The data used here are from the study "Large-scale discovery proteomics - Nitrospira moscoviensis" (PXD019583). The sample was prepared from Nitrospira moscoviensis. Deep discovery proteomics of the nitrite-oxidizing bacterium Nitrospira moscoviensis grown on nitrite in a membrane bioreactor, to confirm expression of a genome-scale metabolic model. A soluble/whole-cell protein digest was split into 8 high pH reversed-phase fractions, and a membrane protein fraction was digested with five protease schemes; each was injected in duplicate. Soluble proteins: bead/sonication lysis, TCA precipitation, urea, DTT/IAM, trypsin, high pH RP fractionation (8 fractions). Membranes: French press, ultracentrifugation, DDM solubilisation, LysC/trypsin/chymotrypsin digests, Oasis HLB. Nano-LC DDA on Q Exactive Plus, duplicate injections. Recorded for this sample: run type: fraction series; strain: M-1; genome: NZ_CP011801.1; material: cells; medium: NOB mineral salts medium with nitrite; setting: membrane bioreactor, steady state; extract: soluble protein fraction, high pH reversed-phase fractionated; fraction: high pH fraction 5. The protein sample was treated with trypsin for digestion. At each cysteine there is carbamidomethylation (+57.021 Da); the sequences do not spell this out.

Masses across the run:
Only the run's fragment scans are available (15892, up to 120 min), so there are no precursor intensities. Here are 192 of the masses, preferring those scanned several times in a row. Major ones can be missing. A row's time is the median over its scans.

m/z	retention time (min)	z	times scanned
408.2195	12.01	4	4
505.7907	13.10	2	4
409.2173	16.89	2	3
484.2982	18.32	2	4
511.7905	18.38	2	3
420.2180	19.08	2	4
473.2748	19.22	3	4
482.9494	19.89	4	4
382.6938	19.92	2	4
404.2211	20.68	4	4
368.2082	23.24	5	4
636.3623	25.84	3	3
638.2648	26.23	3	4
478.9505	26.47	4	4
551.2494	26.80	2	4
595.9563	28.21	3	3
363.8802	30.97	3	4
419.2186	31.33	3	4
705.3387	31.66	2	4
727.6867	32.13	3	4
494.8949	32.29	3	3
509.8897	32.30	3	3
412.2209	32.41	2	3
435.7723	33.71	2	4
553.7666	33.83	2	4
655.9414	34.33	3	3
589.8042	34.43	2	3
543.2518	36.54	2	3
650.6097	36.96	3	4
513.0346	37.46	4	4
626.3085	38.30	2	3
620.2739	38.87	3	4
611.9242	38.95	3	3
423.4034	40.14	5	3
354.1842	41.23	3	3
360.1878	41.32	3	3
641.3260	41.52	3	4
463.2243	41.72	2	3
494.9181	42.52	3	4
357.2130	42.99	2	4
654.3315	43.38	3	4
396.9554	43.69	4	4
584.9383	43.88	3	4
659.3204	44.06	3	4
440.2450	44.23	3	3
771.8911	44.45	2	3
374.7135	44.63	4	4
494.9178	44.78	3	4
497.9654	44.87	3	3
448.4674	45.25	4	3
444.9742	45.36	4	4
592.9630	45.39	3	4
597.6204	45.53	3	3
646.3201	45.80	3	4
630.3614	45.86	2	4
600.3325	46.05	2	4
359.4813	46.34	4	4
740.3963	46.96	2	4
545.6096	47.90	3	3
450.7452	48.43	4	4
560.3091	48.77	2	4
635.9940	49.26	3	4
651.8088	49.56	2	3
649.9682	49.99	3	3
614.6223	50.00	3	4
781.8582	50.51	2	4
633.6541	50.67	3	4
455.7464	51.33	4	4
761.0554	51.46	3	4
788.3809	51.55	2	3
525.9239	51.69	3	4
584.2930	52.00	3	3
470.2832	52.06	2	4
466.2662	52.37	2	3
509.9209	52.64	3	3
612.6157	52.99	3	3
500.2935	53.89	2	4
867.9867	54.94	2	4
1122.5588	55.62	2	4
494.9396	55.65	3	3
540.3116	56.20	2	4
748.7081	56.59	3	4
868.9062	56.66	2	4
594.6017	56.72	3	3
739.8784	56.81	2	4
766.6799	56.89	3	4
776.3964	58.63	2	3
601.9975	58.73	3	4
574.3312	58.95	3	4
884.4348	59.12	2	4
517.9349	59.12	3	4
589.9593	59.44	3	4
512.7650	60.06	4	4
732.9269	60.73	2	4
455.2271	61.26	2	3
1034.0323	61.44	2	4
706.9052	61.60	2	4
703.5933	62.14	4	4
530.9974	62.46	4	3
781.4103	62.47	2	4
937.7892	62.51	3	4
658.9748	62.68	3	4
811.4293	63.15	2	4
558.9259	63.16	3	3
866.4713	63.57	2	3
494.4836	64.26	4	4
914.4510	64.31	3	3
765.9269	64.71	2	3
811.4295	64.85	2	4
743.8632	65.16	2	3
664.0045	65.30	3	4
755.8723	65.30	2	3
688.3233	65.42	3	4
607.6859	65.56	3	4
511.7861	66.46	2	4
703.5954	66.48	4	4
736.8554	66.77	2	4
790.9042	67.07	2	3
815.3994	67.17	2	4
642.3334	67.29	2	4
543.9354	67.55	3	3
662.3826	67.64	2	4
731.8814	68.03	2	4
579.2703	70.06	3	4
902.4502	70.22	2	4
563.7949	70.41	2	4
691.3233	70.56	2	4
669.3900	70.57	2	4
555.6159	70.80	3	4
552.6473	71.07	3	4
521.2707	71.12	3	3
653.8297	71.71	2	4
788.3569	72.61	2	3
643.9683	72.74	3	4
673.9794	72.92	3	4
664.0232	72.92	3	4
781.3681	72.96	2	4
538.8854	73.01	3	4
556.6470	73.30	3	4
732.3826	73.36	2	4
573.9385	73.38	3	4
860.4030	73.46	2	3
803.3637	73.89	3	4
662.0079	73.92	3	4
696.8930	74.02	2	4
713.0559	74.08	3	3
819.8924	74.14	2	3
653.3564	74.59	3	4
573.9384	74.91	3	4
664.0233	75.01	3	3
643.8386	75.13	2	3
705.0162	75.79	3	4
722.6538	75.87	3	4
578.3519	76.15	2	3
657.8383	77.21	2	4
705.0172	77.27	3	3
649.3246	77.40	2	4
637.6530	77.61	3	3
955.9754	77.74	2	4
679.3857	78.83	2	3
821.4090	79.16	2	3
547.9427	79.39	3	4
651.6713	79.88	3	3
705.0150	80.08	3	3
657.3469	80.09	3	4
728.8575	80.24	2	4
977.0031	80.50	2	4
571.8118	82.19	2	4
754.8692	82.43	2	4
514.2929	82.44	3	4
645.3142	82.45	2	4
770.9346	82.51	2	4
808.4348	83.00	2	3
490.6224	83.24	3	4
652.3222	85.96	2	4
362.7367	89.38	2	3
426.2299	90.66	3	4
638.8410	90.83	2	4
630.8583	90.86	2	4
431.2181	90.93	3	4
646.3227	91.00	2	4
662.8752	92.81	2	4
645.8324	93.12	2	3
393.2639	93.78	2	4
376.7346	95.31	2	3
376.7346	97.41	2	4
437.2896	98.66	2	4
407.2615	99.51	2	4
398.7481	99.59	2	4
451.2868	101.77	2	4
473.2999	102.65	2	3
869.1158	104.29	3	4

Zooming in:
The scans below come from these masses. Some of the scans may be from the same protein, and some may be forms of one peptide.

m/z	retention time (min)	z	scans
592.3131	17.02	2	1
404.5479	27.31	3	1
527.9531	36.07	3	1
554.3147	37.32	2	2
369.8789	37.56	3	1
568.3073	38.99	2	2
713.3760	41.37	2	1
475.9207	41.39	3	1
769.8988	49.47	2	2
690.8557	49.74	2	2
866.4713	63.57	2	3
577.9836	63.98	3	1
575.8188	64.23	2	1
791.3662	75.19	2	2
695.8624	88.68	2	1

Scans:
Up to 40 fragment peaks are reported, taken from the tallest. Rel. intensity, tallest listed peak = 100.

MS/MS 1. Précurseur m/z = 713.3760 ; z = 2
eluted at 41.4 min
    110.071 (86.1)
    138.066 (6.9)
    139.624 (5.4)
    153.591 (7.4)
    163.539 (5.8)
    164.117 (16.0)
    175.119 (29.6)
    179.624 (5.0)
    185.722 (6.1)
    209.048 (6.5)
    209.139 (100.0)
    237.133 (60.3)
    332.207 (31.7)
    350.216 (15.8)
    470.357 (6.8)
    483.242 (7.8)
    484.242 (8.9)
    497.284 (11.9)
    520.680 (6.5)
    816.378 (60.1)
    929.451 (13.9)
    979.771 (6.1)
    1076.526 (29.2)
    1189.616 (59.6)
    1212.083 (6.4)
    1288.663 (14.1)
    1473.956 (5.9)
Candidate sequences:
1. HVLFIPANETER, probability 90%
Labelled peaks:
| m/z | ion |
|---|---|
| 110.071 | imm(H) |
| 175.119 | y1 |
| 209.139 | a2 |
| 237.133 | b2 |
| 332.207 | b3-H2O |
| 350.216 | b3 |
| 497.284 | b4 |
| 816.378 | y7 |
| 929.451 | y8 |
| 1076.526 | y9 |
| 1189.616 | y10 |
| 1288.663 | y11 |

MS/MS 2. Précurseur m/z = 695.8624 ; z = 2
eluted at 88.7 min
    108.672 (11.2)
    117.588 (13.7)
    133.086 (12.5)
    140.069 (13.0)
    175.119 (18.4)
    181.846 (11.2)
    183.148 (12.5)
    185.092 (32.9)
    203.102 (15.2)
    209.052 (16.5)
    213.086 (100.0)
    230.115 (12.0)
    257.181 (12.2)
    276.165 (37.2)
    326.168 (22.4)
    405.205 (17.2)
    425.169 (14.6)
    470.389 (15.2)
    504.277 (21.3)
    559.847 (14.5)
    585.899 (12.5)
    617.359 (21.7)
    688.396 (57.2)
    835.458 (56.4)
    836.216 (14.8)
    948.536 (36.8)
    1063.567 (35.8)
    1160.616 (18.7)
Candidate sequences:
1. ETPDLFALVETR, probability 99%
Labelled peaks:
| m/z | ion |
|---|---|
| 175.119 | y1 |
| 203.102 | a2 |
| 213.086 | b2-H2O |
| 276.165 | y2 |
| 326.168 | internal PDL |
| 405.205 | y3 |
| 425.169 | b4-H2O |
| 504.277 | y4 |
| 617.359 | y5 |
| 688.396 | y6 |
| 835.458 | y7 |
| 948.536 | y8 |
| 1063.567 | y9 |
| 1160.616 | y10 |

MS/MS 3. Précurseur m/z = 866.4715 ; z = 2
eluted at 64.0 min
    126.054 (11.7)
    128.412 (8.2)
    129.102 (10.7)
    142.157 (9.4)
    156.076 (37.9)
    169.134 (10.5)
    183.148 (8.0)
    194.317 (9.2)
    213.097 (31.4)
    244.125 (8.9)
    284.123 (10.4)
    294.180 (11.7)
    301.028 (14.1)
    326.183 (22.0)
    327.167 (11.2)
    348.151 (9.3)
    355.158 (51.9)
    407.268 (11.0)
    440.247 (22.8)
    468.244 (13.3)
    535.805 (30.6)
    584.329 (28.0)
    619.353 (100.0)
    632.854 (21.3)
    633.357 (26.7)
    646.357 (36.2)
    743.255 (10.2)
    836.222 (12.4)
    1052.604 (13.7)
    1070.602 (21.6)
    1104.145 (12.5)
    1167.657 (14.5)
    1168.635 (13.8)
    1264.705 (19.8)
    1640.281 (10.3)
Candidate sequences:
1. IPEGAPPPPSAVPPVLGH, probability 90%
Labelled peaks:
| m/z | ion |
|---|---|
| 156.076 | y1 |
| 183.148 | a2 |
| 213.097 | y2 |
| 284.123 | internal PEG |
| 294.180 | internal VPP |
| 326.183 | y3 |
| 355.158 | internal PEGA |
| 440.247 | a5 |
| 468.244 | b5 |
| 535.805 | y11++ |
| 584.329 | y12++ |
| 619.353 | y6 |
| 632.854 | y13++ |
| 633.357 | y13++ 13C |
| 1052.604 | y11-H2O |
| 1070.602 | y11 |
| 1167.657 | y12 |
| 1264.705 | y13 |

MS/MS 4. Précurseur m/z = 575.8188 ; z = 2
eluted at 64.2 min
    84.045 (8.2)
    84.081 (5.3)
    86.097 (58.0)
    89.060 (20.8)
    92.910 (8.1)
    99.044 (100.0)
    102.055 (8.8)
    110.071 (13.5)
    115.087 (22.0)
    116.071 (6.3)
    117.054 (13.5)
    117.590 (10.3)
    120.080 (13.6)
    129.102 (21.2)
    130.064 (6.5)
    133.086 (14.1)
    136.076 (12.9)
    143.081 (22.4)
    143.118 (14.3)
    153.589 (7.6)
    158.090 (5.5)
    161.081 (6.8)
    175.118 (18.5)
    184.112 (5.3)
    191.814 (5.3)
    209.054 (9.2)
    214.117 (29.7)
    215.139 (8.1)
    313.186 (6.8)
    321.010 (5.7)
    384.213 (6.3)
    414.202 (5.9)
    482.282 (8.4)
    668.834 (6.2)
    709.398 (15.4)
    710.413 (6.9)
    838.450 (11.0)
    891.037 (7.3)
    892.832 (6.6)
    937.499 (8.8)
Candidate sequences:
1. (carb)-VAVENILGHR, probability 85%
2. none of these, probability 15%
Labelled peaks:
| m/z | ion |
|---|---|
| 84.045 | imm(E-H2O) |
| 86.097 | imm(L/I) |
| 102.055 | imm(E) |
| 110.071 | imm(H) |
| 115.087 | a1 |
| 143.081 | b1 |
| 158.090 | y1-NH3 |
| 175.118 | y1 |
| 214.117 | b2 |
| 313.186 | b3 |
| 482.282 | y4 |
| 838.450 | y7 |

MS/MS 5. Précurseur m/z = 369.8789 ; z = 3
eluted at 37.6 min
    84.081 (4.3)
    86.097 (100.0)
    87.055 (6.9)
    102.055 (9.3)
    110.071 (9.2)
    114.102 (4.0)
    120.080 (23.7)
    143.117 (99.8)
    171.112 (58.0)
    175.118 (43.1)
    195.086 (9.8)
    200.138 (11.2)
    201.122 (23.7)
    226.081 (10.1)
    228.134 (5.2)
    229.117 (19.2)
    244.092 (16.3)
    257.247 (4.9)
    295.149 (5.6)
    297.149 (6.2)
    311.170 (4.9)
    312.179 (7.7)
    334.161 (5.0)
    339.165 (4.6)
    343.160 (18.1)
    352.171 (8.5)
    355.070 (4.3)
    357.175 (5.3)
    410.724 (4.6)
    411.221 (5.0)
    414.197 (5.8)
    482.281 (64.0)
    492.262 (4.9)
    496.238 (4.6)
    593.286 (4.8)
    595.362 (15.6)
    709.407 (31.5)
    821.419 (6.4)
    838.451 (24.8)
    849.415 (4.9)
Relative to scan 4, the neutral mass is about 43.01 Da lighter. Shared peaks include that scan's y1, y4 and y7. Moved by the same mass: scan 4's b2 to 171.112.
Candidate sequences:
1. VAVENILGHR, probability 99%
Labelled peaks:
| m/z | ion |
|---|---|
| 86.097 | imm(L/I) |
| 87.055 | imm(N) |
| 102.055 | imm(E) |
| 110.071 | imm(H) |
| 143.117 | a2 |
| 171.112 | b2 |
| 175.118 | y1 |
| 195.086 | internal GH |
| 200.138 | internal NI-CO |
| 201.122 | internal VE-CO |
| 226.081 | internal EN-H2O |
| 228.134 | internal NI |
| 229.117 | internal VE |
| 244.092 | internal EN |
| 295.149 | y2-NH3 |
| 312.179 | y2 |
| 339.165 | internal ENI-H2O |
| 343.160 | internal VEN |
| 352.171 | y3-NH3 |
| 357.175 | internal ENI |
| 410.724 | y7-H2O++ |
| 414.197 | internal AVEN |
| 482.281 | y4 |
| 496.238 | b5-NH3 |
| 595.362 | y5 |
| 709.407 | y6 |
| 821.419 | y7-NH3 |
| 838.451 | y7 |

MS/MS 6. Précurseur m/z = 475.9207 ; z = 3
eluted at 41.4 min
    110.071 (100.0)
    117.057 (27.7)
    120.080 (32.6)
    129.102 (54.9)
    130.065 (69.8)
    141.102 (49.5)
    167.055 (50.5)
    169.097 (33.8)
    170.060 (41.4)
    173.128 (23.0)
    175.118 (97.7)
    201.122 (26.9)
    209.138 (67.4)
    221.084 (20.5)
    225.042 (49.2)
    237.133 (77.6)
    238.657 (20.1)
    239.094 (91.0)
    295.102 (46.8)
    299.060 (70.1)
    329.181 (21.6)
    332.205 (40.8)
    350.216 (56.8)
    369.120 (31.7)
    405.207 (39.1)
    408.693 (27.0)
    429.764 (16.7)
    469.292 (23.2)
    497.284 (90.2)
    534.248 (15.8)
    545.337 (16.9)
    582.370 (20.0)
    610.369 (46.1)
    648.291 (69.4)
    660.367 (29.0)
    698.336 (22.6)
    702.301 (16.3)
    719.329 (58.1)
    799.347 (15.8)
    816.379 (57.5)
The same neutral mass as scan 1, at another charge and at about the same time. Recurring here: that scan's b2, b3, b4, y1 and y7.
Candidate sequences:
1. HVLFIPANETER, probability 99%
Labelled peaks:
| m/z | ion |
|---|---|
| 110.071 | imm(H) |
| 120.080 | imm(F) |
| 141.102 | internal PA-CO |
| 169.097 | internal PA |
| 175.118 | y1 |
| 209.138 | a2 |
| 237.133 | b2 |
| 332.205 | b3-H2O |
| 350.216 | b3 |
| 405.207 | y3 |
| 408.693 | y7++ |
| 469.292 | a4 |
| 497.284 | b4 |
| 534.248 | y4 |
| 582.370 | a5 |
| 610.369 | b5 |
| 648.291 | y5 |
| 702.301 | y6-NH3 |
| 719.329 | y6 |
| 799.347 | y7-NH3 |
| 816.379 | y7 |

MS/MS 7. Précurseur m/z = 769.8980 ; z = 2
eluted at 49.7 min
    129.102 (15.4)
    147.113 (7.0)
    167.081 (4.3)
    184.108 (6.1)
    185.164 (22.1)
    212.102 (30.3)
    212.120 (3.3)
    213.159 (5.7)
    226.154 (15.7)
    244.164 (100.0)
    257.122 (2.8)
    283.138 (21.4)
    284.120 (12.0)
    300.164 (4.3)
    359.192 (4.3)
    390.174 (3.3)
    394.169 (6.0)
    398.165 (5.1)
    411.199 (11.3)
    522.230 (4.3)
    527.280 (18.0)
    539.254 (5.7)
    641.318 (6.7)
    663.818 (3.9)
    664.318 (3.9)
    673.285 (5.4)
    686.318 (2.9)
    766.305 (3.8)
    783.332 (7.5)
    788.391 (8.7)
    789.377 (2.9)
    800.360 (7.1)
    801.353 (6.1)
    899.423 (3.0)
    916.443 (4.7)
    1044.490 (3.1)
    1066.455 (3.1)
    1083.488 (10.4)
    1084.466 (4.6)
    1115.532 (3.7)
Candidate sequences:
1. VLPNAQQFNPADPK, probability 99%
Labelled peaks:
| m/z | ion |
|---|---|
| 129.102 | y1-H2O |
| 147.113 | y1 |
| 184.108 | internal PN-CO |
| 185.164 | a2 |
| 212.102 | internal PN |
| 213.159 | b2 |
| 226.154 | y2-H2O |
| 244.164 | y2 |
| 257.122 | internal QQ |
| 283.138 | internal PNA |
| 359.192 | y3 |
| 390.174 | internal QFN |
| 398.165 | internal NPAD |
| 411.199 | internal PNAQ |
| 527.280 | y5 |
| 539.254 | internal PNAQQ |
| 641.318 | y6 |
| 663.818 | y12++ |
| 664.318 | y12++ 13C |
| 686.318 | internal PNAQQF |
| 788.391 | y7 |
| 899.423 | y8-NH3 |
| 916.443 | y8 |
| 1044.490 | y9 |
| 1115.532 | y10 |

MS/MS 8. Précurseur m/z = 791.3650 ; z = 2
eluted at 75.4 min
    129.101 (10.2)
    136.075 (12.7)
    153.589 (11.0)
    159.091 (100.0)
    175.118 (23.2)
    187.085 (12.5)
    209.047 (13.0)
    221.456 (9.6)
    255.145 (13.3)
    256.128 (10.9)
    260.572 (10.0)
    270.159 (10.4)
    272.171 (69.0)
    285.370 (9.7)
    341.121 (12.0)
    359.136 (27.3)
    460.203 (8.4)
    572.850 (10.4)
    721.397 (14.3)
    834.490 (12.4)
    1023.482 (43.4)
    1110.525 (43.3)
Candidate sequences:
1. GDWISPTFNYEPR, probability 90%
Labelled peaks:
| m/z | ion |
|---|---|
| 136.075 | imm(Y) |
| 159.091 | imm(W) |
| 175.118 | y1 |
| 255.145 | y2-NH3 |
| 272.171 | y2 |
| 341.121 | b3-H2O |
| 359.136 | b3 |
| 1023.482 | y8 |
| 1110.525 | y9 |

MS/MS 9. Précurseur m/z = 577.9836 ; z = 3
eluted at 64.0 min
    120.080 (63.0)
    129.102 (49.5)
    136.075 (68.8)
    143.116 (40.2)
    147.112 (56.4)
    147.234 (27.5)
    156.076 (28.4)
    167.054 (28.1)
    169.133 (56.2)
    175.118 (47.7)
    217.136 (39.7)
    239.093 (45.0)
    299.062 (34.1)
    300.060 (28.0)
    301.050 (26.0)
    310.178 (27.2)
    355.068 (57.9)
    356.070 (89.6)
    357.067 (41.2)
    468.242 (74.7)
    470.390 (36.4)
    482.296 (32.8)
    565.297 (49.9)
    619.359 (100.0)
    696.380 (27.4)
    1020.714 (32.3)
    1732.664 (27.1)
Same neutral mass as scan 3, at another charge and at about the same time. Recurring here: scan 3's b5, y1 and y6.
Candidate sequences:
1. IPEGAPPPPSAVPPVLGH, probability 60%
2. none of these, probability 40%
Labelled peaks:
| m/z | ion |
|---|---|
| 156.076 | y1 |
| 310.178 | y6++ |
| 468.242 | b5 |
| 565.297 | b6 |
| 619.359 | y6 |

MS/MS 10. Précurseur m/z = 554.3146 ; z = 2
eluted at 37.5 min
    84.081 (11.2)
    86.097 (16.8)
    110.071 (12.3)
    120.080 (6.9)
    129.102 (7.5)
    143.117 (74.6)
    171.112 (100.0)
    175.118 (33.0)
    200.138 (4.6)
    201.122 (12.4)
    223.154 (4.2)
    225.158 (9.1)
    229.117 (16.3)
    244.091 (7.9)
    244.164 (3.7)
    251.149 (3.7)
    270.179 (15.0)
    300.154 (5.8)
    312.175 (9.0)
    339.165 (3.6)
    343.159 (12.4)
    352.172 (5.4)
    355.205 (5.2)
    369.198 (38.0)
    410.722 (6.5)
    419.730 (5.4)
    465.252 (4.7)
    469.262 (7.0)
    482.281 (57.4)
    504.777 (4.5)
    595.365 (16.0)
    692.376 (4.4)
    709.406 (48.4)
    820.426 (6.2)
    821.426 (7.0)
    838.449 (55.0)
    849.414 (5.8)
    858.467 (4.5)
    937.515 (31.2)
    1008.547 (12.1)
Same neutral mass as scan 5, at another charge and at about the same time. Shared peaks include that scan's b2, y1, y2, y4, y5, y6 and y7.
Candidate sequences:
1. VAVENILGHR, probability 99%
Labelled peaks:
| m/z | ion |
|---|---|
| 86.097 | imm(L/I) |
| 110.071 | imm(H) |
| 143.117 | a2 |
| 171.112 | b2 |
| 175.118 | y1 |
| 201.122 | internal VE-CO |
| 229.117 | internal VE |
| 244.091 | internal EN |
| 270.179 | b3 |
| 300.154 | internal AVE |
| 312.175 | y2 |
| 343.159 | internal VEN |
| 352.172 | y3-NH3 |
| 355.205 | y6++ |
| 369.198 | y3 |
| 410.722 | y7-H2O++ |
| 419.730 | y7++ |
| 465.252 | y4-NH3 |
| 469.262 | y8++ |
| 482.281 | y4 |
| 504.777 | y9++ |
| 595.365 | y5 |
| 692.376 | y6-NH3 |
| 709.406 | y6 |
| 821.426 | y7-NH3 |
| 838.449 | y7 |
| 937.515 | y8 |
| 1008.547 | y9 |

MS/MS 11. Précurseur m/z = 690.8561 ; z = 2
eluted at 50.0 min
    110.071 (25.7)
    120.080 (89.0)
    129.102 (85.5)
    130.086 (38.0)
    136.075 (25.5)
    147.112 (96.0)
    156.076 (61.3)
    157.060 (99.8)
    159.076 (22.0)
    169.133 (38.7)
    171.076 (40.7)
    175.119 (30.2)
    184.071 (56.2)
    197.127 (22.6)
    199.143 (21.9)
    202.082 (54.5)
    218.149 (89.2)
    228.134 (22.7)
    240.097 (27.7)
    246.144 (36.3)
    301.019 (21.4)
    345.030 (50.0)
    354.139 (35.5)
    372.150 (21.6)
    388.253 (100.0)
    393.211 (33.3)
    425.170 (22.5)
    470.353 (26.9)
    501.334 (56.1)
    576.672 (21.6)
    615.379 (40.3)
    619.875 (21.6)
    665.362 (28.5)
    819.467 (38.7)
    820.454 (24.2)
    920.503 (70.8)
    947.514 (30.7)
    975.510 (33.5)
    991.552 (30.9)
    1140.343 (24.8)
Candidate sequences: not identified

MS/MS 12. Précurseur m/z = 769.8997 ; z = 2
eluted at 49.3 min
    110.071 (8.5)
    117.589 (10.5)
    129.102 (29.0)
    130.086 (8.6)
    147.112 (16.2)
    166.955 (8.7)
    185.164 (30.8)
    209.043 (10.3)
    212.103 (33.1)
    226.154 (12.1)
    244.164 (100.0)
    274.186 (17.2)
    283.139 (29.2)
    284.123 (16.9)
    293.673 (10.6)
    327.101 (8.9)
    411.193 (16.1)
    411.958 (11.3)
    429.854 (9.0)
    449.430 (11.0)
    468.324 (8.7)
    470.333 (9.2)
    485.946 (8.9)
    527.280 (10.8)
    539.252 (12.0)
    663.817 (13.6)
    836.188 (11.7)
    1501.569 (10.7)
Same precursor as scan 7 and at about the same time. The peaks in common include scan 7's y1, y2, y5 and y12++.
Candidate sequences:
1. VLPNAQQFNPADPK, probability 90%
Labelled peaks:
| m/z | ion |
|---|---|
| 129.102 | y1-H2O |
| 130.086 | y1-NH3 |
| 147.112 | y1 |
| 185.164 | a2 |
| 226.154 | y2-H2O |
| 244.164 | y2 |
| 283.139 | internal PNA |
| 284.123 | internal PAD |
| 527.280 | y5 |
| 663.817 | y12++ |

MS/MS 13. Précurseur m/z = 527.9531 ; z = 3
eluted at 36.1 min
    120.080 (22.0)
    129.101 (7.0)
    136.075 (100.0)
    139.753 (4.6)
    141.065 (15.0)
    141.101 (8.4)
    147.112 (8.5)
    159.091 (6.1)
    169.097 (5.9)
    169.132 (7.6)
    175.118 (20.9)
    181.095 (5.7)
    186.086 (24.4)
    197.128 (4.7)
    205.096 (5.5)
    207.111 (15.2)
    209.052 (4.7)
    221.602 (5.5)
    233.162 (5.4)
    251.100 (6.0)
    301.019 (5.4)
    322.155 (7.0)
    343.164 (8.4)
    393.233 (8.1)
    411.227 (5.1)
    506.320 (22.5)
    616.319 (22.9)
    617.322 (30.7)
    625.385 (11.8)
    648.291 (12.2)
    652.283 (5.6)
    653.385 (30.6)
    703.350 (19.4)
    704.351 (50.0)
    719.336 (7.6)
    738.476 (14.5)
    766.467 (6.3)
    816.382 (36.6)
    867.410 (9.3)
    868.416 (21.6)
Compared with scan 6, the neutral mass is about 156.10 Da heavier. Shared peaks include scan 6's y1, y5, y6 and y7. Moved by the same mass: that scan's b2 to 393.233 (b3 here), b3 to 506.320 (b4 here), b4 to 653.385 (b5 here), b5 to 766.467 (b6 here).
Candidate sequences:
1. RHVLFIPANETER, probability 99%
Labelled peaks:
| m/z | ion |
|---|---|
| 120.080 | imm(F) |
| 175.118 | y1 |
| 393.233 | b3 |
| 506.320 | b4 |
| 648.291 | y5 |
| 653.385 | b5 |
| 719.336 | y6 |
| 738.476 | a6 |
| 766.467 | b6 |
| 816.382 | y7 |

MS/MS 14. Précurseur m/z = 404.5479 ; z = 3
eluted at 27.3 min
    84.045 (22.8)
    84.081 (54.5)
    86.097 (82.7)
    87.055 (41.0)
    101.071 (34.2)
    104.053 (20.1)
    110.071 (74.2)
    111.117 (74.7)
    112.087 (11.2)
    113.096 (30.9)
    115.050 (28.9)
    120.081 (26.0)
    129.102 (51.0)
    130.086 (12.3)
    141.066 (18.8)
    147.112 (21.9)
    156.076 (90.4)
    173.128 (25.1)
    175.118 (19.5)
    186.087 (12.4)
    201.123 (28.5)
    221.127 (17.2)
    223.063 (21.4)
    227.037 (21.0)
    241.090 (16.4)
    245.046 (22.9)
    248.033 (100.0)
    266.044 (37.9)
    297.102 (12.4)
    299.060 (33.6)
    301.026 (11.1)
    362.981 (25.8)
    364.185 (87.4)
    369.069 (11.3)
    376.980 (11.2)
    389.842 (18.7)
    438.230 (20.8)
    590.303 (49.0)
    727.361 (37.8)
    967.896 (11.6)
Candidate sequences:
1. GGASLVHGVQMR, probability 90%
Labelled peaks:
| m/z | ion |
|---|---|
| 84.045 | imm(Q-NH3) |
| 86.097 | imm(L/I) |
| 87.055 | a2 |
| 101.071 | imm(Q) |
| 104.053 | imm(M) |
| 110.071 | imm(H) |
| 112.087 | imm(R-NH3) |
| 115.050 | b2 |
| 175.118 | y1 |
| 186.087 | b3 |
| 364.185 | y6++ |
| 590.303 | y5 |
| 727.361 | y6 |

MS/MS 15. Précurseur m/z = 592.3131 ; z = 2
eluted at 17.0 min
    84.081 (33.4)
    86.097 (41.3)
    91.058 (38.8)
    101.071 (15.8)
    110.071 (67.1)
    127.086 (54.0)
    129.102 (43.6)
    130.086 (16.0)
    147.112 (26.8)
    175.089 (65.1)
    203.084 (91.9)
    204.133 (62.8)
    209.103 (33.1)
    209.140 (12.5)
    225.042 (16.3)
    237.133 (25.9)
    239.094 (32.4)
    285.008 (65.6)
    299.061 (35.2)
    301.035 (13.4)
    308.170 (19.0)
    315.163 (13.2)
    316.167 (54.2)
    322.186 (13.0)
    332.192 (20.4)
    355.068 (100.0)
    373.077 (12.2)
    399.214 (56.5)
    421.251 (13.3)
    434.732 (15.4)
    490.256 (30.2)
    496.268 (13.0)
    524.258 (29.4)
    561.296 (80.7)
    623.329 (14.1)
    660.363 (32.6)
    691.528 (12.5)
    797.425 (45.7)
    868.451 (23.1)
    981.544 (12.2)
Candidate sequences:
1. AMLAHVASAQGK, probability 99%
Labelled peaks:
| m/z | ion |
|---|---|
| 84.081 | imm(K-NH3) |
| 86.097 | imm(L/I) |
| 101.071 | imm(Q) |
| 110.071 | imm(H) |
| 129.102 | y1-H2O |
| 130.086 | y1-NH3 |
| 147.112 | y1 |
| 175.089 | a2 |
| 203.084 | b2 |
| 204.133 | y2 |
| 209.103 | internal AH |
| 209.140 | internal HV-CO |
| 237.133 | internal HV |
| 308.170 | internal AHV |
| 315.163 | y3-NH3 |
| 316.167 | b3 |
| 322.186 | internal LAH |
| 332.192 | y3 |
| 399.214 | y8++ |
| 421.251 | internal LAHV |
| 434.732 | y9++ |
| 490.256 | y5 |
| 496.268 | a5 |
| 524.258 | b5 |
| 561.296 | y6 |
| 623.329 | b6 |
| 660.363 | y7 |
| 797.425 | y8 |
| 868.451 | y9 |
| 981.544 | y10 |

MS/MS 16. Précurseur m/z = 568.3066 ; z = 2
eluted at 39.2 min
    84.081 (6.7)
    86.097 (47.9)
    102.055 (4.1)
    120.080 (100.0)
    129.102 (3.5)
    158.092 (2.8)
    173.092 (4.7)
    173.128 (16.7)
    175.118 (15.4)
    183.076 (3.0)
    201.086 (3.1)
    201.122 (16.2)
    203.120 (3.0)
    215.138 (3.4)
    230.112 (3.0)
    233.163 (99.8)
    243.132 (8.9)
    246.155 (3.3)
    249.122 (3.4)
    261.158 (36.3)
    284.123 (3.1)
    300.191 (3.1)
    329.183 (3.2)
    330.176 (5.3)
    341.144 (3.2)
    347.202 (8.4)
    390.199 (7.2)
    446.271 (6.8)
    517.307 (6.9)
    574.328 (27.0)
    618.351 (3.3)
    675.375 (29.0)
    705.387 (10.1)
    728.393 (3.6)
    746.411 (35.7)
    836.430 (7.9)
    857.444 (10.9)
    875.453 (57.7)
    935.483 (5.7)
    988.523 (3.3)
Candidate sequences:
1. FLEATGAVTAR, probability 99%
Labelled peaks:
| m/z | ion |
|---|---|
| 86.097 | imm(L/I) |
| 102.055 | imm(E) |
| 120.080 | imm(F) |
| 158.092 | y1-NH3 |
| 173.092 | internal AT |
| 173.128 | internal VT-CO |
| 175.118 | y1 |
| 183.076 | internal EA-H2O |
| 201.086 | internal EA |
| 201.122 | internal VT |
| 215.138 | internal LE-CO |
| 230.112 | internal ATG |
| 233.163 | a2 |
| 243.132 | internal LE |
| 246.155 | y2 |
| 261.158 | b2 |
| 329.183 | y7-H2O++ |
| 330.176 | y3-NH3 |
| 347.202 | y3 |
| 390.199 | b3 |
| 446.271 | y4 |
| 517.307 | y5 |
| 574.328 | y6 |
| 675.375 | y7 |
| 746.411 | y8 |
| 857.444 | y9-H2O |
| 875.453 | y9 |

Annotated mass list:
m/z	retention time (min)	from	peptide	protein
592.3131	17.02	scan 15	AMLAHVASAQGK	lpd
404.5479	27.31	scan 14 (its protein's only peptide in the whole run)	GGASLVHGVQMR	4-carboxymuconolactone decarboxylase (A0A0K2G6C1) (rests on one peptide)
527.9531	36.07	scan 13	RHVLFIPANETER	Putative Glycosyl transferase, family 39 (A0A0K2GIN5)
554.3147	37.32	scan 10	VAVENILGHR	lpd
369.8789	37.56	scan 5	VAVENILGHR	lpd
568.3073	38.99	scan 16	FLEATGAVTAR	lepA
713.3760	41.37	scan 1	HVLFIPANETER	Putative Glycosyl transferase, family 39 (A0A0K2GIN5)
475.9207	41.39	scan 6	HVLFIPANETER	Putative Glycosyl transferase, family 39 (A0A0K2GIN5)
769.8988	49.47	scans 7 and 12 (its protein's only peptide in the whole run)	VLPNAQQFNPADPK	Putative Amidohydrolase (A0A0K2GA91) (rests on one peptide)
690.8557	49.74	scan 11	unlabelled	-
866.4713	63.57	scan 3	IPEGAPPPPSAVPPVLGH	Putative Glycosyl transferase, family 39 (A0A0K2GIN5)
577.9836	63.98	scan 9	IPEGAPPPPSAVPPVLGH (uncertain)	Putative Glycosyl transferase, family 39 (A0A0K2GIN5), if the peptide is right
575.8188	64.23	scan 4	(carb)-VAVENILGHR	lpd
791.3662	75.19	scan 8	GDWISPTFNYEPR	Putative Glycosyl transferase, family 39 (A0A0K2GIN5)
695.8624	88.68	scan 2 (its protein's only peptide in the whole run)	ETPDLFALVETR	Transcriptional regulator (A0A0K2GH03) (rests on one peptide)

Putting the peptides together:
- Scans 1, 3, 6, 8 and 13: 4 peptides of Putative Glycosyl transferase, family 39 (NITMOv2_4436, A0A0K2GIN5). These scans cover residues 49-61, 497-509 and 559-576 of its 576 residues. Scan 9 may belong here too.
- Scans 4, 5, 10 and 15: 2 peptides of Dihydrolipoyl dehydrogenase (lpd, A0A0K2GBB3). These scans cover residues 314-335 of its 477 residues.